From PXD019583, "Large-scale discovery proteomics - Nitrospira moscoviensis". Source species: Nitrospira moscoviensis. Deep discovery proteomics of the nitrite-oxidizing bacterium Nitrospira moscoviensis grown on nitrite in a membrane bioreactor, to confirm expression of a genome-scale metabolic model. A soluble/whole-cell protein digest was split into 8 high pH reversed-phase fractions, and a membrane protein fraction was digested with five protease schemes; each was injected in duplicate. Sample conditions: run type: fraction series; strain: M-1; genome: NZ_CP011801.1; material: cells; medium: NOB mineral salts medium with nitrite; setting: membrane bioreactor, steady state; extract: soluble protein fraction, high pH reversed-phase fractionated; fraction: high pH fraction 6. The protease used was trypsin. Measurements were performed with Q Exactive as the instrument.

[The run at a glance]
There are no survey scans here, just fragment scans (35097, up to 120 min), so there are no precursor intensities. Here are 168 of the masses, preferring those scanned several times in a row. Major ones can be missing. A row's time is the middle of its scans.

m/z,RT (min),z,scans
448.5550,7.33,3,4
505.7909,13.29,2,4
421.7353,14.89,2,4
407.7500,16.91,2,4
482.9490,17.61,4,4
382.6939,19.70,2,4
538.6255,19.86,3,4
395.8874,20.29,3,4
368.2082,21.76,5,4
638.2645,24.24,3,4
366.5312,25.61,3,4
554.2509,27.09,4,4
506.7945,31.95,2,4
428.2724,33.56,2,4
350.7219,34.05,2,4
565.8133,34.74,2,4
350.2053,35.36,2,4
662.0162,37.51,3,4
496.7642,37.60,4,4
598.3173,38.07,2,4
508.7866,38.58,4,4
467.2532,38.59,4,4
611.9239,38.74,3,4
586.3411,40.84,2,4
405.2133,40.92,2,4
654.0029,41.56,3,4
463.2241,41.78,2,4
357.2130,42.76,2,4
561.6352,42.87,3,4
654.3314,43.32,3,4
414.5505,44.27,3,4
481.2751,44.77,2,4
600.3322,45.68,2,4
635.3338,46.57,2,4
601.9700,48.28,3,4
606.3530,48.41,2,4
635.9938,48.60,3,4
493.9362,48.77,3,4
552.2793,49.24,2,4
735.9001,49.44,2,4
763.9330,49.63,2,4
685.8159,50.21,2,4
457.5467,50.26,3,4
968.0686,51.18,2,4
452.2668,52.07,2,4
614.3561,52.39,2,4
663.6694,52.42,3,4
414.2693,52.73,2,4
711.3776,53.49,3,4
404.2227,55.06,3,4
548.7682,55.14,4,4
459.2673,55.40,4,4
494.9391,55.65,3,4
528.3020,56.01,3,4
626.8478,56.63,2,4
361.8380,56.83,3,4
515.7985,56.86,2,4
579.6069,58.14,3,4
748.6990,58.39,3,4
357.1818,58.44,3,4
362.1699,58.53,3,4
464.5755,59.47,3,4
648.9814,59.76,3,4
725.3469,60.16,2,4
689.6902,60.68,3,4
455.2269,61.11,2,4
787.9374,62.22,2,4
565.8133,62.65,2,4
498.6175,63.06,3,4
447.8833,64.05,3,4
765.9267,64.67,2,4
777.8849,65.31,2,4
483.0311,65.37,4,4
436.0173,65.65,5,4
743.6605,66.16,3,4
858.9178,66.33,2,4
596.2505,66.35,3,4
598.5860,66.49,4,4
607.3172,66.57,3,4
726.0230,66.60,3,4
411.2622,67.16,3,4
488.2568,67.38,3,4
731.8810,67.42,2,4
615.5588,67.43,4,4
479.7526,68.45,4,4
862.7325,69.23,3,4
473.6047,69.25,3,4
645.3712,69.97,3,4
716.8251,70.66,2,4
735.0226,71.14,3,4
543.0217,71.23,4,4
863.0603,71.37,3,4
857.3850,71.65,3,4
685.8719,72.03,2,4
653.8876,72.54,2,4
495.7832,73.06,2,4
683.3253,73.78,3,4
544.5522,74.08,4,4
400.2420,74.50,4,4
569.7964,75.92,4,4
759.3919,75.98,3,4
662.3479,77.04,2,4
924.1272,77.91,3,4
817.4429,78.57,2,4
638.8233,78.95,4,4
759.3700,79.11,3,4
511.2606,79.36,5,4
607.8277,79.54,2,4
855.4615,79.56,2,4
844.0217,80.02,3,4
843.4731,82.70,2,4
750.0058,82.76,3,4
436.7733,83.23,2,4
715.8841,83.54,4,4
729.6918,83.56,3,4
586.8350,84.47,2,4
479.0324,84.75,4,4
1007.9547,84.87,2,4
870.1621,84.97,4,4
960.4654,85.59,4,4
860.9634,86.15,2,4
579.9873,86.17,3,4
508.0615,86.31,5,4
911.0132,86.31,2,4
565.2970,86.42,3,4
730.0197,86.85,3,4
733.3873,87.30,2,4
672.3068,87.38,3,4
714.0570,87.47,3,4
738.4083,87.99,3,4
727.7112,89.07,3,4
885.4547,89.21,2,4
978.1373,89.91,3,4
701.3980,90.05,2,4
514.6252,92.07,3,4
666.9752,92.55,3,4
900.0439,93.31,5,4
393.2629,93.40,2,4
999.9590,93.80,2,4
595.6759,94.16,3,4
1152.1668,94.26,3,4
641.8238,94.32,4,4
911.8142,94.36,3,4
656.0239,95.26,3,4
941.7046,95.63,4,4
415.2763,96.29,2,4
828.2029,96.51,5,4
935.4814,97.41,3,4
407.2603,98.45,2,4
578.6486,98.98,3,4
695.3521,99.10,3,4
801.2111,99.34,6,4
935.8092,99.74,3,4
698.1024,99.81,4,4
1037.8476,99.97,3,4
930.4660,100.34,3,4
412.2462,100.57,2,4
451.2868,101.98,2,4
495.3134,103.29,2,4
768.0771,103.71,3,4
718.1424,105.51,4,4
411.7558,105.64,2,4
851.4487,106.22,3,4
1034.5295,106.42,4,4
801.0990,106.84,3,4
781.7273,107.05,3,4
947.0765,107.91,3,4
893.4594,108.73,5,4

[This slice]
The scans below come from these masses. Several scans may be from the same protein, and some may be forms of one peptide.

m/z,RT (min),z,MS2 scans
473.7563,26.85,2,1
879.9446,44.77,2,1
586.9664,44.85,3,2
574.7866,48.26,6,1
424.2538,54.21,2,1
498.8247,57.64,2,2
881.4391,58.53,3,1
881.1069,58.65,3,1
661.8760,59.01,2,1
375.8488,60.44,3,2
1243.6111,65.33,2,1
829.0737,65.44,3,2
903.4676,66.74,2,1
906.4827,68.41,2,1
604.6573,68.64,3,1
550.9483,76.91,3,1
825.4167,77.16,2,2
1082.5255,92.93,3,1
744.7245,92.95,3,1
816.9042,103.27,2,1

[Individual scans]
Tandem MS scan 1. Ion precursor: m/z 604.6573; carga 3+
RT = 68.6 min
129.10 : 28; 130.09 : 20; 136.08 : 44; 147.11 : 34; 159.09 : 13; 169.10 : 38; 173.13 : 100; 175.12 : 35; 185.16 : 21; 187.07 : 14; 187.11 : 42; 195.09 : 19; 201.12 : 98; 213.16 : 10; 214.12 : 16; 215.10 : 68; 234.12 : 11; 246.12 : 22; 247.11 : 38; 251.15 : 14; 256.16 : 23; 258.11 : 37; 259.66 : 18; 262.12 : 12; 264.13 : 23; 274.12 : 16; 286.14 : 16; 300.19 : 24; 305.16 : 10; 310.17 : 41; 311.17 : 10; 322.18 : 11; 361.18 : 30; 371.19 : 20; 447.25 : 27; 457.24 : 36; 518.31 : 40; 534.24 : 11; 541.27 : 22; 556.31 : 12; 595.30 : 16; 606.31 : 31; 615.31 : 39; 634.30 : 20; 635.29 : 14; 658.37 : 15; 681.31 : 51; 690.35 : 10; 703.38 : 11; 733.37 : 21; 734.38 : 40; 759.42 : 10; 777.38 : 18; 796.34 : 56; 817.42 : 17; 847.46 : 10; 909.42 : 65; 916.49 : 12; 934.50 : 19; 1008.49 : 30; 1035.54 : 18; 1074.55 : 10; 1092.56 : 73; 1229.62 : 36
Interpreted peaks:
ion	m/z
y1	175.12
a2	187.11
b2	215.10
internal AAL	256.16
internal DAA	258.11
y4++	259.66
b3	286.14
y2-NH3	305.16
y2	322.18
internal DAAL	371.19
y4	518.31
y11-H2O++	606.31
y11++	615.31
y6	734.38
y7	847.46
y8-H2O	916.49
y8	934.50
y9	1035.54
y10-H2O	1074.55
y10	1092.56
y11	1229.62
Best match: VDAALLHGTSLESPVFR
Posterior probability: 99%
Protein: Cytochrome c-552/4 domain-containing protein (NITMOv2_3615, A0A0K2GHB7)
Probably co-isolated: SLVLDFNMNR (2+), giving b2 201.12, b3 300.19, y4 534.24, y5 681.31, y6 796.34, y7 909.42, y8 1008.49

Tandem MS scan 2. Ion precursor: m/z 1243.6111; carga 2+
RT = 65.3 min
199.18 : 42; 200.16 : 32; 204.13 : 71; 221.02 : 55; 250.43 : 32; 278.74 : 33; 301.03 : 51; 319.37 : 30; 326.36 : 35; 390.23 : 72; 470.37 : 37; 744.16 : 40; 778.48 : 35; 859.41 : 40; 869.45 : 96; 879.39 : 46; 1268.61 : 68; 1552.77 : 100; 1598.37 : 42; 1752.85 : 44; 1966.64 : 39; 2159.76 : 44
Interpreted peaks:
ion	m/z
a2	199.18
y2	204.13
y4	390.23
y8	869.45
y12	1268.61
y15	1552.77
y17	1752.85
Best match: ILGSC(cam)MATVGQVGNLDHENVSVGK selected as M+1
Posterior probability: 90%
Protein: Large ribosomal subunit protein uL2 (rplB, A0A0K2GAK5)

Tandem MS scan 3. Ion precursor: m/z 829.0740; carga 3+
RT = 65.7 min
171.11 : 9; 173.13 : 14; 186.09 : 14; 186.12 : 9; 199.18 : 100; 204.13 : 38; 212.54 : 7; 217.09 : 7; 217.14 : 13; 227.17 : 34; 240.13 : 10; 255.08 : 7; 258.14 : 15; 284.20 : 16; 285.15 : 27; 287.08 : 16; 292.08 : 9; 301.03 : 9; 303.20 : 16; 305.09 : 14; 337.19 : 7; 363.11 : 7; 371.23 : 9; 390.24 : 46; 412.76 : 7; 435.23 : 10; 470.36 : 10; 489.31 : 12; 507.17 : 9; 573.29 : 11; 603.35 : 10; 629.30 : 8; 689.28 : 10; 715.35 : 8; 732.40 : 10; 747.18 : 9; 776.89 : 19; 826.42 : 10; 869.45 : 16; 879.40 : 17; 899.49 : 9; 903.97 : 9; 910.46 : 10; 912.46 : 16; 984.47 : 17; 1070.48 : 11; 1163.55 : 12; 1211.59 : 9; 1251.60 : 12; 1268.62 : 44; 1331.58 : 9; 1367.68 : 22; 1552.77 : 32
Interpreted peaks:
ion	m/z
internal LG	171.11
internal GQ	186.09
y2-H2O	186.12
a2	199.18
y2	204.13
b2	227.17
internal LGS-H2O	240.13
internal LGS	258.14
b3	284.20
internal VGQ	285.15
internal GSC(cam)-H2O	287.08
internal C(cam)M	292.08
y3	303.20
internal GSC(cam)	305.09
internal C(cam)MA	363.11
b4	371.23
y4	390.24
y8++	435.23
y5	489.31
y6	603.35
y7-NH3	715.35
y7	732.40
y15++	776.89
y16++	826.42
y8	869.45
y18++	912.46
y9	984.47
y11	1211.59
y12-NH3	1251.60
y12	1268.62
y13	1367.68
y15	1552.77
Best match: ILGSC(cam)MATVGQVGNLDHENVSVGK
Posterior probability: 99%
Protein: Large ribosomal subunit protein uL2 (rplB, A0A0K2GAK5)

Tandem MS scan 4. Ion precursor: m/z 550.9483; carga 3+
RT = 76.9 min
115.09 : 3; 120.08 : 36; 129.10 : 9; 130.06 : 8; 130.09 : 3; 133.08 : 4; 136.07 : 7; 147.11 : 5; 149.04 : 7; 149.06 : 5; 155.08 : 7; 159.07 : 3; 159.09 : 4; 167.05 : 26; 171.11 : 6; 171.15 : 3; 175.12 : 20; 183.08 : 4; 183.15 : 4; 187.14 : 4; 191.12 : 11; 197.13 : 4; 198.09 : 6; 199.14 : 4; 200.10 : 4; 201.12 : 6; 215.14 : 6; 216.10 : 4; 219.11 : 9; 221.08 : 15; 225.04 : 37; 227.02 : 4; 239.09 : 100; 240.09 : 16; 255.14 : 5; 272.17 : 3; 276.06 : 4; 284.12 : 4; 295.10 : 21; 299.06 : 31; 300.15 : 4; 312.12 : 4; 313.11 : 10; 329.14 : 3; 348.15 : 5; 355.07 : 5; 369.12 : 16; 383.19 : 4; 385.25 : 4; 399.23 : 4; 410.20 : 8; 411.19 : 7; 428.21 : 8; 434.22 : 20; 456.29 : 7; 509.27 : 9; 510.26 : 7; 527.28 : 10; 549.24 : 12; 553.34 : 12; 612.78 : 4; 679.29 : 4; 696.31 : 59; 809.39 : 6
Interpreted peaks:
ion	m/z
Imm-F	120.08
y1	175.12
b2-NH3	183.08
b2	200.10
internal AEV	300.15
b3-NH3	312.12
b3	329.14
internal AEVV	399.23
b4-H2O	410.20
b4-NH3	411.19
b4	428.21
y3	434.22
b5-H2O	509.27
b5	527.28
y4	549.24
y5-NH3	679.29
y5	696.31
y6	809.39
Best match: QAEVVVNTIFDC(cam)VR selected as M+1
Posterior probability: 99%
Protein: Integration host factor (IHF), DNA-binding protein, beta subunit (ihfB, A0A0K2G866)

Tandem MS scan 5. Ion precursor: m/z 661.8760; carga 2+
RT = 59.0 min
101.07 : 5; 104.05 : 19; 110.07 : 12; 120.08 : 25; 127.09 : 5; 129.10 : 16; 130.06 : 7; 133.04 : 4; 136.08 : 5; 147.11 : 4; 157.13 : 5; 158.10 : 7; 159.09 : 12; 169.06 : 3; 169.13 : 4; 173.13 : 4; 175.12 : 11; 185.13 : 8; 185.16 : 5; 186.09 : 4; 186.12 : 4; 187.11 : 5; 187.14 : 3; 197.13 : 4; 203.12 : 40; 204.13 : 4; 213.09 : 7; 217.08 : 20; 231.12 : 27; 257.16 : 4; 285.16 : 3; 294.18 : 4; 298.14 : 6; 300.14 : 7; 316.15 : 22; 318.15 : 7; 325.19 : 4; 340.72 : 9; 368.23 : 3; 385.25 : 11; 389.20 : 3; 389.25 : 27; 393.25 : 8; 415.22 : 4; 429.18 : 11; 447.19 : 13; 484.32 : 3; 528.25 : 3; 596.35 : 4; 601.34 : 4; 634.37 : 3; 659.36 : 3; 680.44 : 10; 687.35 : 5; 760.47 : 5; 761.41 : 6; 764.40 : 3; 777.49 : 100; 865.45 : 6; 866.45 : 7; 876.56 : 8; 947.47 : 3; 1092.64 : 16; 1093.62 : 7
Interpreted peaks:
ion	m/z
Imm-M	104.05
internal VP-CO	169.13
y1	175.12
internal VS	187.11
internal VP	197.13
a2	203.12
internal SE	217.08
b2	231.12
internal VPP	294.18
internal VSE-H2O	298.14
b3-H2O	300.14
internal VSE	316.15
b3	318.15
y6++	340.72
y3-NH3	368.23
y3	385.25
y7++	389.25
internal VPPV	393.25
internal VSEV	415.22
b4-H2O	429.18
b4	447.19
y4	484.32
b5-H2O	528.25
y11++	596.35
y6	680.44
y7-NH3	760.47
y7	777.49
y8	876.56
y10	1092.64
Best match: MVSEVPPVVPLR
Posterior probability: 99%
Protein: Nucleotidyl transferase AbiEii/AbiGii toxin family protein (NITMOv2_3122, A0A0K2GEZ1)

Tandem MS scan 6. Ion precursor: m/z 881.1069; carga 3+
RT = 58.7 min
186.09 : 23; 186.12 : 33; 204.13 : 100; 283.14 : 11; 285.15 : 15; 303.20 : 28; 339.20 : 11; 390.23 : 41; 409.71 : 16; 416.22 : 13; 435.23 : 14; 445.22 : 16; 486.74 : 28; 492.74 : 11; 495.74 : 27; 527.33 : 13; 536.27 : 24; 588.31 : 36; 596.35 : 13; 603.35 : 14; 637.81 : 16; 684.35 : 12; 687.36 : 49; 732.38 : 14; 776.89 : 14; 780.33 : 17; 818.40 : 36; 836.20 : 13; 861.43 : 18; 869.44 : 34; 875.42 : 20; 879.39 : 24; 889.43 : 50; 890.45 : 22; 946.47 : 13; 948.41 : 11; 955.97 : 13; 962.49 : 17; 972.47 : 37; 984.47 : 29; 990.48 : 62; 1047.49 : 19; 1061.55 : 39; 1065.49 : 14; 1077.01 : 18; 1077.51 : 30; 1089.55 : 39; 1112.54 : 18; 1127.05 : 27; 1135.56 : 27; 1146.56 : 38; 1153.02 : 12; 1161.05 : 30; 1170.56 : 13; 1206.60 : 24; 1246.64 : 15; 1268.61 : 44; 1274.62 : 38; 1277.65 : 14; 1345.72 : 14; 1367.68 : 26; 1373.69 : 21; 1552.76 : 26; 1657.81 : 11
Against scan 3, this peptide measures about 156.10 Da heavier. The peaks in common include that scan's y7, y8, y8++, y9, y12, y13, y15 and y15++. Moved by the same mass: scan 3's b4 to 527.33 (b5 here).
Interpreted peaks:
ion	m/z
internal GQ	186.09
y2-H2O	186.12
y2	204.13
internal VGQ	285.15
y3	303.20
y4	390.23
b7++	409.71
y8++	435.23
b8++	445.22
b9-H2O++	486.74
y9++	492.74
b9++	495.74
b5	527.33
b10-H2O++	536.27
y6	603.35
b12++	637.81
y13++	684.35
b6	687.36
y7	732.38
y15++	776.89
b7	818.40
y8	869.44
precursor-NH3+++	875.42
b8	889.43
b18-H2O++	946.47
a9	962.49
b9-H2O	972.47
y9	984.47
b9	990.48
a10	1061.55
b20++	1077.01
b20++ M+1	1077.51
b10	1089.55
b11	1146.56
b22-H2O++	1161.05
a12	1246.64
y12	1268.61
b12	1274.62
y13	1367.68
b13	1373.69
y15	1552.76
Best match: RILGSC(cam)MATVGQVGNLDHENVSVGK
Posterior probability: 99%
Protein: Large ribosomal subunit protein uL2 (rplB, A0A0K2GAK5)

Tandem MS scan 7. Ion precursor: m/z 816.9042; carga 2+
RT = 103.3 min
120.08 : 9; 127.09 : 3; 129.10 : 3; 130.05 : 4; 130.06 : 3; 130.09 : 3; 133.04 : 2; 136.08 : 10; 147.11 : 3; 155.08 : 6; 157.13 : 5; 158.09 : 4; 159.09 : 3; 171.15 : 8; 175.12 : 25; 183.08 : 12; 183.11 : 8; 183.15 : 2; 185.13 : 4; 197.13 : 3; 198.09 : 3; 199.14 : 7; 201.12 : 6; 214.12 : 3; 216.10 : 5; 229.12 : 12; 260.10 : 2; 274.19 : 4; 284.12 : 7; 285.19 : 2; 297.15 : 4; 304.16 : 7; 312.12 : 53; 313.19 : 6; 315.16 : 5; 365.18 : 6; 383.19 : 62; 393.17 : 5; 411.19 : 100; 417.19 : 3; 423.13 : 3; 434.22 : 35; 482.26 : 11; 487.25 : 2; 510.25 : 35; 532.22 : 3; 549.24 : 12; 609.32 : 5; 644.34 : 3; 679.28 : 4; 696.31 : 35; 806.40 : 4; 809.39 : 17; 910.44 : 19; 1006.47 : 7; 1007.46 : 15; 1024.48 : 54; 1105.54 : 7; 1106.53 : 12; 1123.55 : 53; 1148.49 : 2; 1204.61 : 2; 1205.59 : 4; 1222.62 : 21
Interpreted peaks:
ion	m/z
Imm-F	120.08
Imm-C(cam)	133.04
a2	155.08
y1-NH3	158.09
internal VV-CO	171.15
y1	175.12
b2	183.08
internal NT-H2O	198.09
internal VV	199.14
internal EV-CO	201.12
internal VN	214.12
internal NT	216.10
internal EV	229.12
internal C(cam)V	260.10
y2	274.19
a3	284.12
internal VNT-H2O	297.15
b3	312.12
internal VVN	313.19
internal VNT	315.16
a4	383.19
b4-H2O	393.17
b4	411.19
y3-NH3	417.19
internal FDC(cam)	423.13
y3	434.22
a5	482.26
b5	510.25
y4-NH3	532.22
y4	549.24
b6	609.32
y5-NH3	679.28
y5	696.31
b8-H2O	806.40
y6	809.39
y7	910.44
y8-H2O	1006.47
y8-NH3	1007.46
y8	1024.48
y9-H2O	1105.54
y9-NH3	1106.53
y9	1123.55
y10-H2O	1204.61
y10-NH3	1205.59
y10	1222.62
Best match: (pyro)-QAEVVVNTIFDC(cam)VR
Posterior probability: 99%
Protein: Integration host factor (IHF), DNA-binding protein, beta subunit (ihfB, A0A0K2G866)

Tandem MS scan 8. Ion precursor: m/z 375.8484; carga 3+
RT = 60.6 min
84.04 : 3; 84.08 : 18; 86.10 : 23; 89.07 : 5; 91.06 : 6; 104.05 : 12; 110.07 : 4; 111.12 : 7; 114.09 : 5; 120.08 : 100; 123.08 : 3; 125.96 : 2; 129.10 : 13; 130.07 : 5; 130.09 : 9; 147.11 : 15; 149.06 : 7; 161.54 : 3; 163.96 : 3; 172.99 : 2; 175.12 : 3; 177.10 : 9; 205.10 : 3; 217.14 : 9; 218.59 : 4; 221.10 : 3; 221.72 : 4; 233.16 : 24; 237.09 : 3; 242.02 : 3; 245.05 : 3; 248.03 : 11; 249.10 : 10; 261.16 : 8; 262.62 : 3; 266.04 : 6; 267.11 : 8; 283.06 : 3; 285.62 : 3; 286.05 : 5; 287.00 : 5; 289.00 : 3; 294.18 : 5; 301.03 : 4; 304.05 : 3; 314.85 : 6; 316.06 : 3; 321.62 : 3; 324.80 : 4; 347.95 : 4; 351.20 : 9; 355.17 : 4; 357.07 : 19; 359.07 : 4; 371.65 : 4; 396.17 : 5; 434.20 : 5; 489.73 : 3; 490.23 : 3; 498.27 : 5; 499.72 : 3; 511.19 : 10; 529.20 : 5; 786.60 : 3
Interpreted peaks:
ion	m/z
Imm-E-H2O	84.04
Imm-K-NH3	84.08
Imm-H	110.07
Imm-F	120.08
y1-H2O	129.10
y1-NH3	130.09
y1	147.11
b2-H2O	249.10
b2	267.11
y2	294.18
y3	351.20
b3-H2O	396.17
y8-NH3++	490.23
y4	498.27
b4-H2O	511.19
b4	529.20
Best match: EHFDVFGFK
Posterior probability: 99%
Protein: Nucleotidyl transferase AbiEii/AbiGii toxin family protein (NITMOv2_3122, A0A0K2GEZ1)

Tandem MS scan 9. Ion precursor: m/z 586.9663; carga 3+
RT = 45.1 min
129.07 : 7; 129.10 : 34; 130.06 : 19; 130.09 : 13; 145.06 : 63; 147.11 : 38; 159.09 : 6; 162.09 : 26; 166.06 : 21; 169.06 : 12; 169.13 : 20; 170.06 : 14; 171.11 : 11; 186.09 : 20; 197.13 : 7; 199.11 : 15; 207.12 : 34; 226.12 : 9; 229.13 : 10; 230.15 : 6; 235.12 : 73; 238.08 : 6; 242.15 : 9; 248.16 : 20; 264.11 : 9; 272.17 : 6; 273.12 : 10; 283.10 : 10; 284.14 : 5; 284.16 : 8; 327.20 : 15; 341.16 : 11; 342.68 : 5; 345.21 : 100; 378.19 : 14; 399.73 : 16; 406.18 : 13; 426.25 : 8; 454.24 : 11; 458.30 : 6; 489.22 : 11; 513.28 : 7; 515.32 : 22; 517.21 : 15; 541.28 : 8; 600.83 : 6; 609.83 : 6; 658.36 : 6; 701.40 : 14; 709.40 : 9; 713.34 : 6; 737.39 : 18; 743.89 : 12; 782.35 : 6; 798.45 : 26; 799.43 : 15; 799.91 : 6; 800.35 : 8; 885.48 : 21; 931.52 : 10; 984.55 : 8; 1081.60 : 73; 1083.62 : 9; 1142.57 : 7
Interpreted peaks:
ion	m/z
y1-H2O	129.10
y1-NH3	130.09
b2	145.06
y1	147.11
Imm-W	159.09
internal PV-CO	169.13
internal GL	171.11
internal GQ	186.09
internal PV	197.13
internal PT	199.11
internal PH-CO	207.12
y2-H2O	230.15
internal PH	235.12
y2	248.16
b3	273.12
internal PW	284.14
y3-H2O	327.20
internal PWG	341.16
y3	345.21
y7++	399.73
internal GNPH	406.18
internal PWGL	454.24
y4	458.30
y5	515.32
y11-H2O++	600.83
y11++	609.83
y12++	658.36
y6	701.40
y14++	743.89
y7	798.45
y8	885.48
y9	984.55
y10	1081.60
Best match: SGQGNPHPVSPWGLPTK
Posterior probability: 99%
Protein: Large ribosomal subunit protein uL2 (rplB, A0A0K2GAK5)

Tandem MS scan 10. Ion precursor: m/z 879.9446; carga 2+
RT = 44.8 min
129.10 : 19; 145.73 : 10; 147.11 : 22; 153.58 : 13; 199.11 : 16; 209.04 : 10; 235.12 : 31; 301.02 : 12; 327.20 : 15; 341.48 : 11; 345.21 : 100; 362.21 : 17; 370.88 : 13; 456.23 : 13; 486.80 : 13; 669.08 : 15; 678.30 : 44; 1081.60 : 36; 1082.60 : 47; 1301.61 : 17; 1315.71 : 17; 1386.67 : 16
Same neutral mass as scan 9, at another charge and at about the same time. The peaks in common include that scan's y1, y3 and y10.
Interpreted peaks:
ion	m/z
y1-H2O	129.10
y1	147.11
internal PT	199.11
internal PH	235.12
y3-H2O	327.20
y3	345.21
b7	678.30
y10	1081.60
y10 M+1	1082.60
y12	1315.71
Best match: SGQGNPHPVSPWGLPTK
Posterior probability: 90%
Protein: Large ribosomal subunit protein uL2 (rplB, A0A0K2GAK5)

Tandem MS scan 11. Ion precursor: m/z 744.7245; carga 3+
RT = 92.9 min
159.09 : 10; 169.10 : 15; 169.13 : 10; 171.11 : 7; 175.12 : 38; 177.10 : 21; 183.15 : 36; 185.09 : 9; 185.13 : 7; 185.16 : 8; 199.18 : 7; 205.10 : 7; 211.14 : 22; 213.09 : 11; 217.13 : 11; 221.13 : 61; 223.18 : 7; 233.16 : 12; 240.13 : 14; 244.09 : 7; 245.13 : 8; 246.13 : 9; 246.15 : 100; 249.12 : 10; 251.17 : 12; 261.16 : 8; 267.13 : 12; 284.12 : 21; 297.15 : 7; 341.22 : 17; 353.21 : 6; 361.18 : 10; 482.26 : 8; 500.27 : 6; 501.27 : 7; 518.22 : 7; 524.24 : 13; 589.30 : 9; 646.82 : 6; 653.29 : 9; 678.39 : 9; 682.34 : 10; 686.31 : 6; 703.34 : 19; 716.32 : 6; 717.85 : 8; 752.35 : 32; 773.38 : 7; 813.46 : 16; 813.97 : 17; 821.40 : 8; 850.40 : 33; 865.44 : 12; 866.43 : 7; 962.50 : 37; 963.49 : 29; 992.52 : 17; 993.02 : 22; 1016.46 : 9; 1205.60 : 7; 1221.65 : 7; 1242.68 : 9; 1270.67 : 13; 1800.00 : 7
Interpreted peaks:
ion	m/z
y1	175.12
a2	221.13
y2	246.15
b2	249.12
y3	361.18
y4	524.24
y5	653.29
y6	752.35
y14++	813.46
y7	865.44
y8	962.50
y17++	992.52
y17++ M+1	993.02
y11-NH3	1242.68
b11	1270.67
Best match: TFNEDLRPLLAPIVEYDAR
Posterior probability: 99%
Protein: Nucleotidyl transferase AbiEii/AbiGii toxin family protein (NITMOv2_3122, A0A0K2GEZ1)

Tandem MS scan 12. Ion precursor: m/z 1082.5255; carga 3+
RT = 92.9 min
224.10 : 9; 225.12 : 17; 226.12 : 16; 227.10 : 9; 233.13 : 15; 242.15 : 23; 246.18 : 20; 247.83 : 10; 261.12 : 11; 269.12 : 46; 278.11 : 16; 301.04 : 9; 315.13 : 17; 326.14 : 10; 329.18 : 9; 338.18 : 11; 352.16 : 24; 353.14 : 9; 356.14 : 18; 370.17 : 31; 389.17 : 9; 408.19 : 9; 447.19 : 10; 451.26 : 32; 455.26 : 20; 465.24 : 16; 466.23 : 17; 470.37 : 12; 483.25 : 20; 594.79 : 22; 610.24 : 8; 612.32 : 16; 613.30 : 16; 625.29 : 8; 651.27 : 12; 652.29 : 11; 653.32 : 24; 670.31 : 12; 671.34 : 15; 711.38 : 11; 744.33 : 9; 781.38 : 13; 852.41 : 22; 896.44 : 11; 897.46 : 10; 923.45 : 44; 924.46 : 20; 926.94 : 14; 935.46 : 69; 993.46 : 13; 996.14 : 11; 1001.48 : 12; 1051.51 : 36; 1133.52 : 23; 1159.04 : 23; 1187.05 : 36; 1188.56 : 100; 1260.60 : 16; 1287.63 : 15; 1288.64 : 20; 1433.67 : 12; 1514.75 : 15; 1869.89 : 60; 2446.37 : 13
Interpreted peaks:
ion	m/z
b2-NH3	225.12
internal QP	226.12
internal PE	227.10
internal PY-CO	233.13
b2	242.15
internal PY	261.12
internal PGN	269.12
y2	338.18
internal PEE	356.14
internal PGNT	370.17
internal HQAA	408.19
internal PYAD	447.19
y3	451.26
internal PGNTL	483.25
y10++	594.79
y5	653.32
y6	781.38
y7	852.41
y8	923.45
y16-NH3++	926.94
y16++	935.46
y9	1051.51
y21++	1187.05
y10	1188.56
y22++	1260.60
y11	1287.63
y11 M+1	1288.64
y13	1514.75
y16	1869.89
Best match: LQPGNTLFGPYADPEENLVHQAAQSDLYR selected as M+2
Posterior probability: 98%
Protein: Cytochrome c-552/4 domain-containing protein (NITMOv2_3615, A0A0K2GHB7)

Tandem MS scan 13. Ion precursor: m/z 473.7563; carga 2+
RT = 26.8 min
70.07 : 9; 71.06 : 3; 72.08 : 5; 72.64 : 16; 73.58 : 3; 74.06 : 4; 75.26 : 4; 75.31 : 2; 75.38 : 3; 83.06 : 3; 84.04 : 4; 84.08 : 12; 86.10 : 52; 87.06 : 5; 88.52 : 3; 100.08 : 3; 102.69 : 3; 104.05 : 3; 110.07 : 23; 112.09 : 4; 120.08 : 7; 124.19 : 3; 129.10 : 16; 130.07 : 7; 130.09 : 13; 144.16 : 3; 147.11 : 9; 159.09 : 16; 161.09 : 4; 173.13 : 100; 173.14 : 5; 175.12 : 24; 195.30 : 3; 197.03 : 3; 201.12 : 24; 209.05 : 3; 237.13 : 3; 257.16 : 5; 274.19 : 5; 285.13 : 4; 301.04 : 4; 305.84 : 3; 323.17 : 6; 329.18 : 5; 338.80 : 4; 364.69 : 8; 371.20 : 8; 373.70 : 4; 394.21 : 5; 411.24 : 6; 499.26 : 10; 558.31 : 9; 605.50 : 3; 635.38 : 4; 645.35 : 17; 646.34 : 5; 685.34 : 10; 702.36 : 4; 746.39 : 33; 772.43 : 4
Interpreted peaks:
ion	m/z
Imm-V	72.08
Imm-T	74.06
Imm-L/I	86.10
Imm-H	110.07
Imm-R-NH3	112.09
Imm-F	120.08
a2	173.13
y1	175.12
b2	201.12
internal HV	237.13
y2-NH3	257.16
y2	274.19
internal FH	285.13
y5++	323.17
y6-H2O++	364.69
y6++	373.70
y3-NH3	394.21
y3	411.24
y4	558.31
y5	645.35
y6	746.39
Best match: SLTSFHVR
Posterior probability: 99%
Protein: Large ribosomal subunit protein uL2 (rplB, A0A0K2GAK5)

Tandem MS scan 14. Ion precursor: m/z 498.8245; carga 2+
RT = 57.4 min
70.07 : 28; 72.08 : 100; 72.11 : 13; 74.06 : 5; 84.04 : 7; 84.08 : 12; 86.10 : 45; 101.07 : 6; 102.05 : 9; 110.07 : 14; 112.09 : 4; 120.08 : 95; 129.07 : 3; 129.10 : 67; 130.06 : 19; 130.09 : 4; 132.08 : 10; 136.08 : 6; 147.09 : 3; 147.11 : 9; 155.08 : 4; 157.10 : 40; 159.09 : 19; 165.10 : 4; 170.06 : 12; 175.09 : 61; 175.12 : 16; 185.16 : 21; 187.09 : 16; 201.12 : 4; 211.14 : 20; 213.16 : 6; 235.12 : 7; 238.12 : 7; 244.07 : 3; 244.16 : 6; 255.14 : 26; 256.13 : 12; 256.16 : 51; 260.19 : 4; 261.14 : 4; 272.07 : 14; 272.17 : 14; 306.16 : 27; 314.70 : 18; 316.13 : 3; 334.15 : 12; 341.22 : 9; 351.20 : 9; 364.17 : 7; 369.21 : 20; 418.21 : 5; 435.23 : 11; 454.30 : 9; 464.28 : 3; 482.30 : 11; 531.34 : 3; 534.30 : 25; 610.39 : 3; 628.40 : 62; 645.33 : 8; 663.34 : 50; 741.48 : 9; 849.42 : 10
Interpreted peaks:
ion	m/z
Imm-P	70.07
Imm-V	72.08
Imm-T	74.06
Imm-K-NH3	84.08
Imm-L/I	86.10
a2	129.10
y1-NH3	130.09
y1	147.11
b2	157.10
internal PGT-H2O	238.12
internal PGT	256.13
b3	256.16
y2	260.19
y6++	314.70
internal IPGT	369.21
internal PGTLL	482.30
y5	531.34
y6-H2O	610.39
y6	628.40
y7	741.48
Best match: GVVIPGTLLK
Posterior probability: 99%
Protein: Cytochrome c-552/4 domain-containing protein (NITMOv2_3615, A0A0K2GHB7)
Probably co-isolated: FWEVYPR (2+), giving y1 175.12, y2 272.17, b2 334.15, y3 435.23, y4 534.30, y5 663.34, y6 849.42

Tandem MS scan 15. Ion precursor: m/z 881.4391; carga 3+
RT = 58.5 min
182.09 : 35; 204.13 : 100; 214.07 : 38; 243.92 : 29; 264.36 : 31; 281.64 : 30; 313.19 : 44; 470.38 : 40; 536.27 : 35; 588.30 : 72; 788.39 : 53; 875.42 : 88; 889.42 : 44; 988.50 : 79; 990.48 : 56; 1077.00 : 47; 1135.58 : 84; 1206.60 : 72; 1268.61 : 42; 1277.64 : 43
Interpreted peaks:
ion	m/z
y2	204.13
b10-H2O++	536.27
precursor-NH3+++	875.42
b8	889.42
b9	990.48
b20++	1077.00
y12	1268.61
Best match: RILGSC(cam)MATVGQVGNLDHENVSVGK selected as M+1
Posterior probability: 60%
Other candidates: other (40%)
Protein: Large ribosomal subunit protein uL2 (rplB, A0A0K2GAK5), if the peptide is right

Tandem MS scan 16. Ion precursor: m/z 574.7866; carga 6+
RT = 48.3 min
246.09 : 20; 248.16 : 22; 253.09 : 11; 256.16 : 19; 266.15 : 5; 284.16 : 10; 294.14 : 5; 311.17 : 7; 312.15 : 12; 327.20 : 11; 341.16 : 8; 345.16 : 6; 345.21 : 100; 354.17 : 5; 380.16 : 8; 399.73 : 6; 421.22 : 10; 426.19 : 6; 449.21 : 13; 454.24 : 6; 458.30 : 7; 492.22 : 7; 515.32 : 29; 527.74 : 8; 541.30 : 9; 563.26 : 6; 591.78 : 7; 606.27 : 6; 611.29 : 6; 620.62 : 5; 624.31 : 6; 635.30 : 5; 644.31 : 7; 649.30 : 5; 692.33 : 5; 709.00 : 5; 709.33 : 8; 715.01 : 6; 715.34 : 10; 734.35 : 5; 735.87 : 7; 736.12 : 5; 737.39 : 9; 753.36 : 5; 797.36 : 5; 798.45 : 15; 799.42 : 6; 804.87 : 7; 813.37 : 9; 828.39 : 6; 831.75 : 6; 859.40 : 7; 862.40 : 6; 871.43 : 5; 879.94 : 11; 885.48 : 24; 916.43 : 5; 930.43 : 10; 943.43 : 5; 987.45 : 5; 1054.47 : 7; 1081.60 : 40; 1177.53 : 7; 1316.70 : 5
Interpreted peaks:
ion	m/z
y2	248.16
internal DH	253.09
b3	256.16
internal NPV	311.17
internal PVD	312.15
y3-H2O	327.20
internal PWG	341.16
y3	345.21
y7++	399.73
internal HPVS	421.22
internal NPVD	426.19
internal PVDH	449.21
internal PWGL	454.24
y4	458.30
y5	515.32
y10++	541.30
internal PVSPWG	624.31
y7	798.45
b8	828.39
y17-NH3++	871.43
y17++	879.94
y8	885.48
y10	1081.60
Best match: GVVM(ox)NPVDHPHGGGEGKSGQGNPHPVSPWGLPTK selected as M+1
Posterior probability: 80%
Other candidates: other (20%)
Protein: Large ribosomal subunit protein uL2 (rplB, A0A0K2GAK5), if the peptide is right

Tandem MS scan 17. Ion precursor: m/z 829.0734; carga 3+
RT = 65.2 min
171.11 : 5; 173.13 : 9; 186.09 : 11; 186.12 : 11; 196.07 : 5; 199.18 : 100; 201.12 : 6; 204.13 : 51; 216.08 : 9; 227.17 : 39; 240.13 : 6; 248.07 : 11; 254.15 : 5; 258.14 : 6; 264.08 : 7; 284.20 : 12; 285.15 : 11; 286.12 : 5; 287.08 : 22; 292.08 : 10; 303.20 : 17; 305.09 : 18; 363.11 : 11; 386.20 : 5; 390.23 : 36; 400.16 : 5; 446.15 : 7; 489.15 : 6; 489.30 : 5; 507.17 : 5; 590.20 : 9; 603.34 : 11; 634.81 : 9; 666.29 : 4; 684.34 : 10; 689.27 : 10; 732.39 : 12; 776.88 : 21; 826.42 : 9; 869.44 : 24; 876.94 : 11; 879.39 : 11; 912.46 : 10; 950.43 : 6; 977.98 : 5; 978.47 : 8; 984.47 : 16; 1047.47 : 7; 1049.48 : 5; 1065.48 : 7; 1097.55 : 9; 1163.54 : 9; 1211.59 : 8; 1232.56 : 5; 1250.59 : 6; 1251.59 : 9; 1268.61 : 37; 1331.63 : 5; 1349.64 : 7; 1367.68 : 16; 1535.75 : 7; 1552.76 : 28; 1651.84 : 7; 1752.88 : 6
The same precursor as scan 3 and at about the same time. The peaks in common include scan 3's y9, y11, y12, y13, y15, y15++, y16++ and y18++.
Interpreted peaks:
ion	m/z
internal LG	171.11
internal TV-CO	173.13
internal GQ	186.09
y2-H2O	186.12
a2	199.18
internal TV	201.12
y2	204.13
b2	227.17
internal LGS-H2O	240.13
internal SC(cam)	248.07
internal LGS	258.14
internal C(cam)M-CO	264.08
b3	284.20
internal VGQ	285.15
internal GSC(cam)-H2O	287.08
internal C(cam)M	292.08
y3	303.20
internal GSC(cam)	305.09
internal C(cam)MA	363.11
internal TVGQ	386.20
y4	390.23
y5	489.30
y6	603.34
y12++	634.81
y13++	684.34
y7	732.39
y15++	776.88
y16++	826.42
y8	869.44
y17++	876.94
y18++	912.46
y19++	977.98
y9	984.47
y20-NH3++	1049.48
y10	1097.55
y11	1211.59
y12-NH3	1251.59
y12	1268.61
y13	1367.68
y15-NH3	1535.75
y15	1552.76
y16	1651.84
y17	1752.88
Best match: ILGSC(cam)MATVGQVGNLDHENVSVGK
Posterior probability: 99%
Protein: Large ribosomal subunit protein uL2 (rplB, A0A0K2GAK5)

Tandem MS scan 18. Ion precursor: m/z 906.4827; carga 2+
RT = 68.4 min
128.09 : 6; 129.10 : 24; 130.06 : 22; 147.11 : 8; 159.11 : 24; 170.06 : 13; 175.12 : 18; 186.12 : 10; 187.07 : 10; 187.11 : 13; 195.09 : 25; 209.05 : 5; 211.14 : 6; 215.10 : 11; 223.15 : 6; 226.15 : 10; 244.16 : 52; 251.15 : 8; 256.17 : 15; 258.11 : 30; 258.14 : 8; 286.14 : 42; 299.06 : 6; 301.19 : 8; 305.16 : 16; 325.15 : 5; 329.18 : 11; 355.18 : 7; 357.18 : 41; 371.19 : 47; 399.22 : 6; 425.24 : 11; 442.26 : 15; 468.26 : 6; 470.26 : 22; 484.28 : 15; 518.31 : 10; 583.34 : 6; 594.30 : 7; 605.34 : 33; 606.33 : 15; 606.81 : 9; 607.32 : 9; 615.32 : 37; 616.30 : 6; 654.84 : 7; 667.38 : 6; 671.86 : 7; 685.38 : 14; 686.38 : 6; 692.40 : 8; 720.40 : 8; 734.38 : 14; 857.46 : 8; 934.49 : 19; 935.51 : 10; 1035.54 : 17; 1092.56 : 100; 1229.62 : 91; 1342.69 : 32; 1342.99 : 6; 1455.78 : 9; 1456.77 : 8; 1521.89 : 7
The same neutral mass as scan 1, in a different charge state and at about the same time. The peaks in common include scan 1's y1, y4, y6, y8, y9, y10, y11 and y11++.
Interpreted peaks:
ion	m/z
y1	175.12
internal DA	187.07
a2	187.11
internal HG	195.09
b2	215.10
internal LH-CO	223.15
internal LH	251.15
internal AAL	256.17
internal DAA	258.11
a3	258.14
b3	286.14
y2-NH3	305.16
a4	329.18
b4	357.18
internal DAAL	371.19
a5	442.26
b5	470.26
y4	518.31
b6	583.34
y5	605.34
y11++	615.32
y12++	671.86
a7	692.40
b7	720.40
y6	734.38
y8	934.49
y9	1035.54
y10	1092.56
y11	1229.62
y12	1342.69
y13	1455.78
Best match: VDAALLHGTSLESPVFR
Posterior probability: 99%
Protein: Cytochrome c-552/4 domain-containing protein (NITMOv2_3615, A0A0K2GHB7)

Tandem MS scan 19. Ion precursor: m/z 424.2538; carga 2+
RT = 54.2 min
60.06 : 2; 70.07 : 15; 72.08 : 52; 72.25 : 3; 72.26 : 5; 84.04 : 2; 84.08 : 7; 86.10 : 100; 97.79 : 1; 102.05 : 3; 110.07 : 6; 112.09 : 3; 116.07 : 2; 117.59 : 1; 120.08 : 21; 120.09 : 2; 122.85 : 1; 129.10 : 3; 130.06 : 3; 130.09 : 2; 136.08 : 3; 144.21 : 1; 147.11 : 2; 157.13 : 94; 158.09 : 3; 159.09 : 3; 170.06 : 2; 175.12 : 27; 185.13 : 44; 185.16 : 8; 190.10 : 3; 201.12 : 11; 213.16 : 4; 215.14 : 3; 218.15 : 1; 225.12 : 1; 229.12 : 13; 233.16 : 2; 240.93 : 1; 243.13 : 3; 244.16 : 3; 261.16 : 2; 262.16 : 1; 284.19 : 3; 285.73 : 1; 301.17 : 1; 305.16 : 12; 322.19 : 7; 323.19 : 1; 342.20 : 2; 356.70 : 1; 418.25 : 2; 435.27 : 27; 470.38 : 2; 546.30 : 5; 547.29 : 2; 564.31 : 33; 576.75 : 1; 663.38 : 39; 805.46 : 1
Interpreted peaks:
ion	m/z
Imm-V	72.08
Imm-E-H2O	84.04
Imm-L/I	86.10
Imm-E	102.05
Imm-R-NH3	112.09
Imm-F	120.08
a2	157.13
y1-NH3	158.09
y1	175.12
b2	185.13
internal LV-CO	185.16
internal VE-CO	201.12
internal LV	213.16
internal EI-CO	215.14
internal EI-H2O	225.12
internal VE	229.12
internal IF-CO	233.16
internal EI	243.13
internal IF	261.16
b3	284.19
y2-NH3	305.16
y2	322.19
y5-H2O++	323.19
internal LVE	342.20
y3-NH3	418.25
y3	435.27
y4-H2O	546.30
y4	564.31
y5	663.38
Best match: ALVEIFR
Posterior probability: 99%
Protein: Nucleotidyl transferase AbiEii/AbiGii toxin family protein (NITMOv2_3122, A0A0K2GEZ1)

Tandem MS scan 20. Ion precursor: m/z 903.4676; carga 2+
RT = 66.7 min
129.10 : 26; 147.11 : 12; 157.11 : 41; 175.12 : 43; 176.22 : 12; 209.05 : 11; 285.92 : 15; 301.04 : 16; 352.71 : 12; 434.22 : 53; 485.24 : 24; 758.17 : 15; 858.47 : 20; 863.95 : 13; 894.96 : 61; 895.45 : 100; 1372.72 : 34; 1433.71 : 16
Relative to scan 7, the neutral mass is about 173.13 Da heavier. The peaks in common include that scan's y1 and y3. Moved by the same mass: scan 7's b3 to 485.24 (b4 here).
Interpreted peaks:
ion	m/z
y1-H2O	157.11
y1	175.12
y3	434.22
b4	485.24
precursor-NH3++	894.96
b12	1372.72
y12-NH3	1433.71
Best match: RQAEVVVNTIFDC(cam)VR
Posterior probability: 60%
Other candidates: other (40%)
Protein: Integration host factor (IHF), DNA-binding protein, beta subunit (ihfB, A0A0K2G866), if the peptide is right

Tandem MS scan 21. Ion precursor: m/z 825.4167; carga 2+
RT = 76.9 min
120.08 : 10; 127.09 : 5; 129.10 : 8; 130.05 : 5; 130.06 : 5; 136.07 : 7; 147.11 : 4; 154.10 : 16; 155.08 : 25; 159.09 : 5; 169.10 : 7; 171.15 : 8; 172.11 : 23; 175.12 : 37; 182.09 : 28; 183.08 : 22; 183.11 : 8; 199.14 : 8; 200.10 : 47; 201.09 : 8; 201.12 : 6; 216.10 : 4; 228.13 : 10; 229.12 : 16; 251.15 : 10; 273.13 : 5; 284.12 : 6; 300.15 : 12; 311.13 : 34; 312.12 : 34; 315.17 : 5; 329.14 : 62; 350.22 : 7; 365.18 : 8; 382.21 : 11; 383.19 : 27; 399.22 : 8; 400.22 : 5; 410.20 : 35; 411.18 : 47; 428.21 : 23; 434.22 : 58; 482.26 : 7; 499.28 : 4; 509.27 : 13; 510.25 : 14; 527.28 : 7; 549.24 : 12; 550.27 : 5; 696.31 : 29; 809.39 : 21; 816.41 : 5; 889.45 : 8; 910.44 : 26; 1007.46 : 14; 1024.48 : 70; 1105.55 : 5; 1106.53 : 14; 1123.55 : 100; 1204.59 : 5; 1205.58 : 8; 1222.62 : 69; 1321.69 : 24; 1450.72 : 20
Against scan 7, this peptide measures about 17.03 Da heavier. Shared peaks include scan 7's y3, y4, y5, y6, y7, y8, y9 and y10. Moved by the same mass: scan 7's b2 to 200.10, b3 to 329.14, b4 to 428.21, b5 to 527.28.
Interpreted peaks:
ion	m/z
Imm-F	120.08
internal VV-CO	171.15
a2	172.11
y1	175.12
b2-H2O	182.09
b2-NH3	183.08
internal VV	199.14
b2	200.10
internal AE	201.09
internal EV-CO	201.12
internal NT	216.10
internal EV	229.12
internal AEV	300.15
b3-H2O	311.13
b3-NH3	312.12
internal VNT	315.17
b3	329.14
internal AEVV	399.22
a4	400.22
b4-H2O	410.20
b4-NH3	411.18
b4	428.21
y3	434.22
a5	499.28
b5-H2O	509.27
b5-NH3	510.25
b5	527.28
y4	549.24
y5	696.31
y6	809.39
precursor-H2O++	816.41
y7	910.44
y8-NH3	1007.46
y8	1024.48
y9-H2O	1105.55
y9-NH3	1106.53
y9	1123.55
y10	1222.62
y11	1321.69
y12	1450.72
Best match: QAEVVVNTIFDC(cam)VR
Posterior probability: 99%
Protein: Integration host factor (IHF), DNA-binding protein, beta subunit (ihfB, A0A0K2G866)

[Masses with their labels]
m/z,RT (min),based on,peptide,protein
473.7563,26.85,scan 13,SLTSFHVR,rplB
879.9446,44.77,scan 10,SGQGNPHPVSPWGLPTK,rplB
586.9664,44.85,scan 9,SGQGNPHPVSPWGLPTK,rplB
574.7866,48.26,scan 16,GVVM(ox)NPVDHPHGGGEGKSGQGNPHPVSPWGLPTK selected as M+1 (uncertain),"rplB, if the peptide is right"
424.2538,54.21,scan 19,ALVEIFR,Nucleotidyl transferase AbiEii/AbiGii toxin family protein (A0A0K2GEZ1)
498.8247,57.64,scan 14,GVVIPGTLLK,Cytochrome c-552/4 domain-containing protein (A0A0K2GHB7)
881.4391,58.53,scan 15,RILGSC(cam)MATVGQVGNLDHENVSVGK selected as M+1 (uncertain),"rplB, if the peptide is right"
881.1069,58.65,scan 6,RILGSC(cam)MATVGQVGNLDHENVSVGK,rplB
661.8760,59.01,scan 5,MVSEVPPVVPLR,Nucleotidyl transferase AbiEii/AbiGii toxin family protein (A0A0K2GEZ1)
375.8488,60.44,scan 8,EHFDVFGFK,Nucleotidyl transferase AbiEii/AbiGii toxin family protein (A0A0K2GEZ1)
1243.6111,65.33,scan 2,ILGSC(cam)MATVGQVGNLDHENVSVGK selected as M+1,rplB
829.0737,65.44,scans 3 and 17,ILGSC(cam)MATVGQVGNLDHENVSVGK,rplB
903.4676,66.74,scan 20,RQAEVVVNTIFDC(cam)VR (uncertain),"ihfB, if the peptide is right"
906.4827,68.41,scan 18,VDAALLHGTSLESPVFR,Cytochrome c-552/4 domain-containing protein (A0A0K2GHB7)
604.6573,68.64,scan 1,VDAALLHGTSLESPVFR,Cytochrome c-552/4 domain-containing protein (A0A0K2GHB7)
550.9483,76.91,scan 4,QAEVVVNTIFDC(cam)VR selected as M+1,ihfB
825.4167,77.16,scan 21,QAEVVVNTIFDC(cam)VR,ihfB
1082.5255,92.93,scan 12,LQPGNTLFGPYADPEENLVHQAAQSDLYR selected as M+2,Cytochrome c-552/4 domain-containing protein (A0A0K2GHB7)
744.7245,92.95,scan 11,TFNEDLRPLLAPIVEYDAR,Nucleotidyl transferase AbiEii/AbiGii toxin family protein (A0A0K2GEZ1)
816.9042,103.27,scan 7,(pyro)-QAEVVVNTIFDC(cam)VR,ihfB

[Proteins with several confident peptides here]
- Scans 1, 12, 14 and 18: 3 peptides of Cytochrome c-552/4 domain-containing protein (NITMOv2_3615, A0A0K2GHB7). These scans cover residues 91-107, 181-209 and 270-279 of its 441 residues.
- Scans 2, 3, 6, 9, 10, 13 and 17: 4 peptides of Large ribosomal subunit protein uL2 (rplB, A0A0K2GAK5). These scans cover residues 32-39, 183-207 and 239-255 of its 280 residues. Scans 15 and 16 may belong here too.
- Scans 5, 8, 11 and 19: 4 peptides of Nucleotidyl transferase AbiEii/AbiGii toxin family protein (NITMOv2_3122, A0A0K2GEZ1). These scans cover residues 31-37, 111-122, 131-139 and 230-248 of its 262 residues.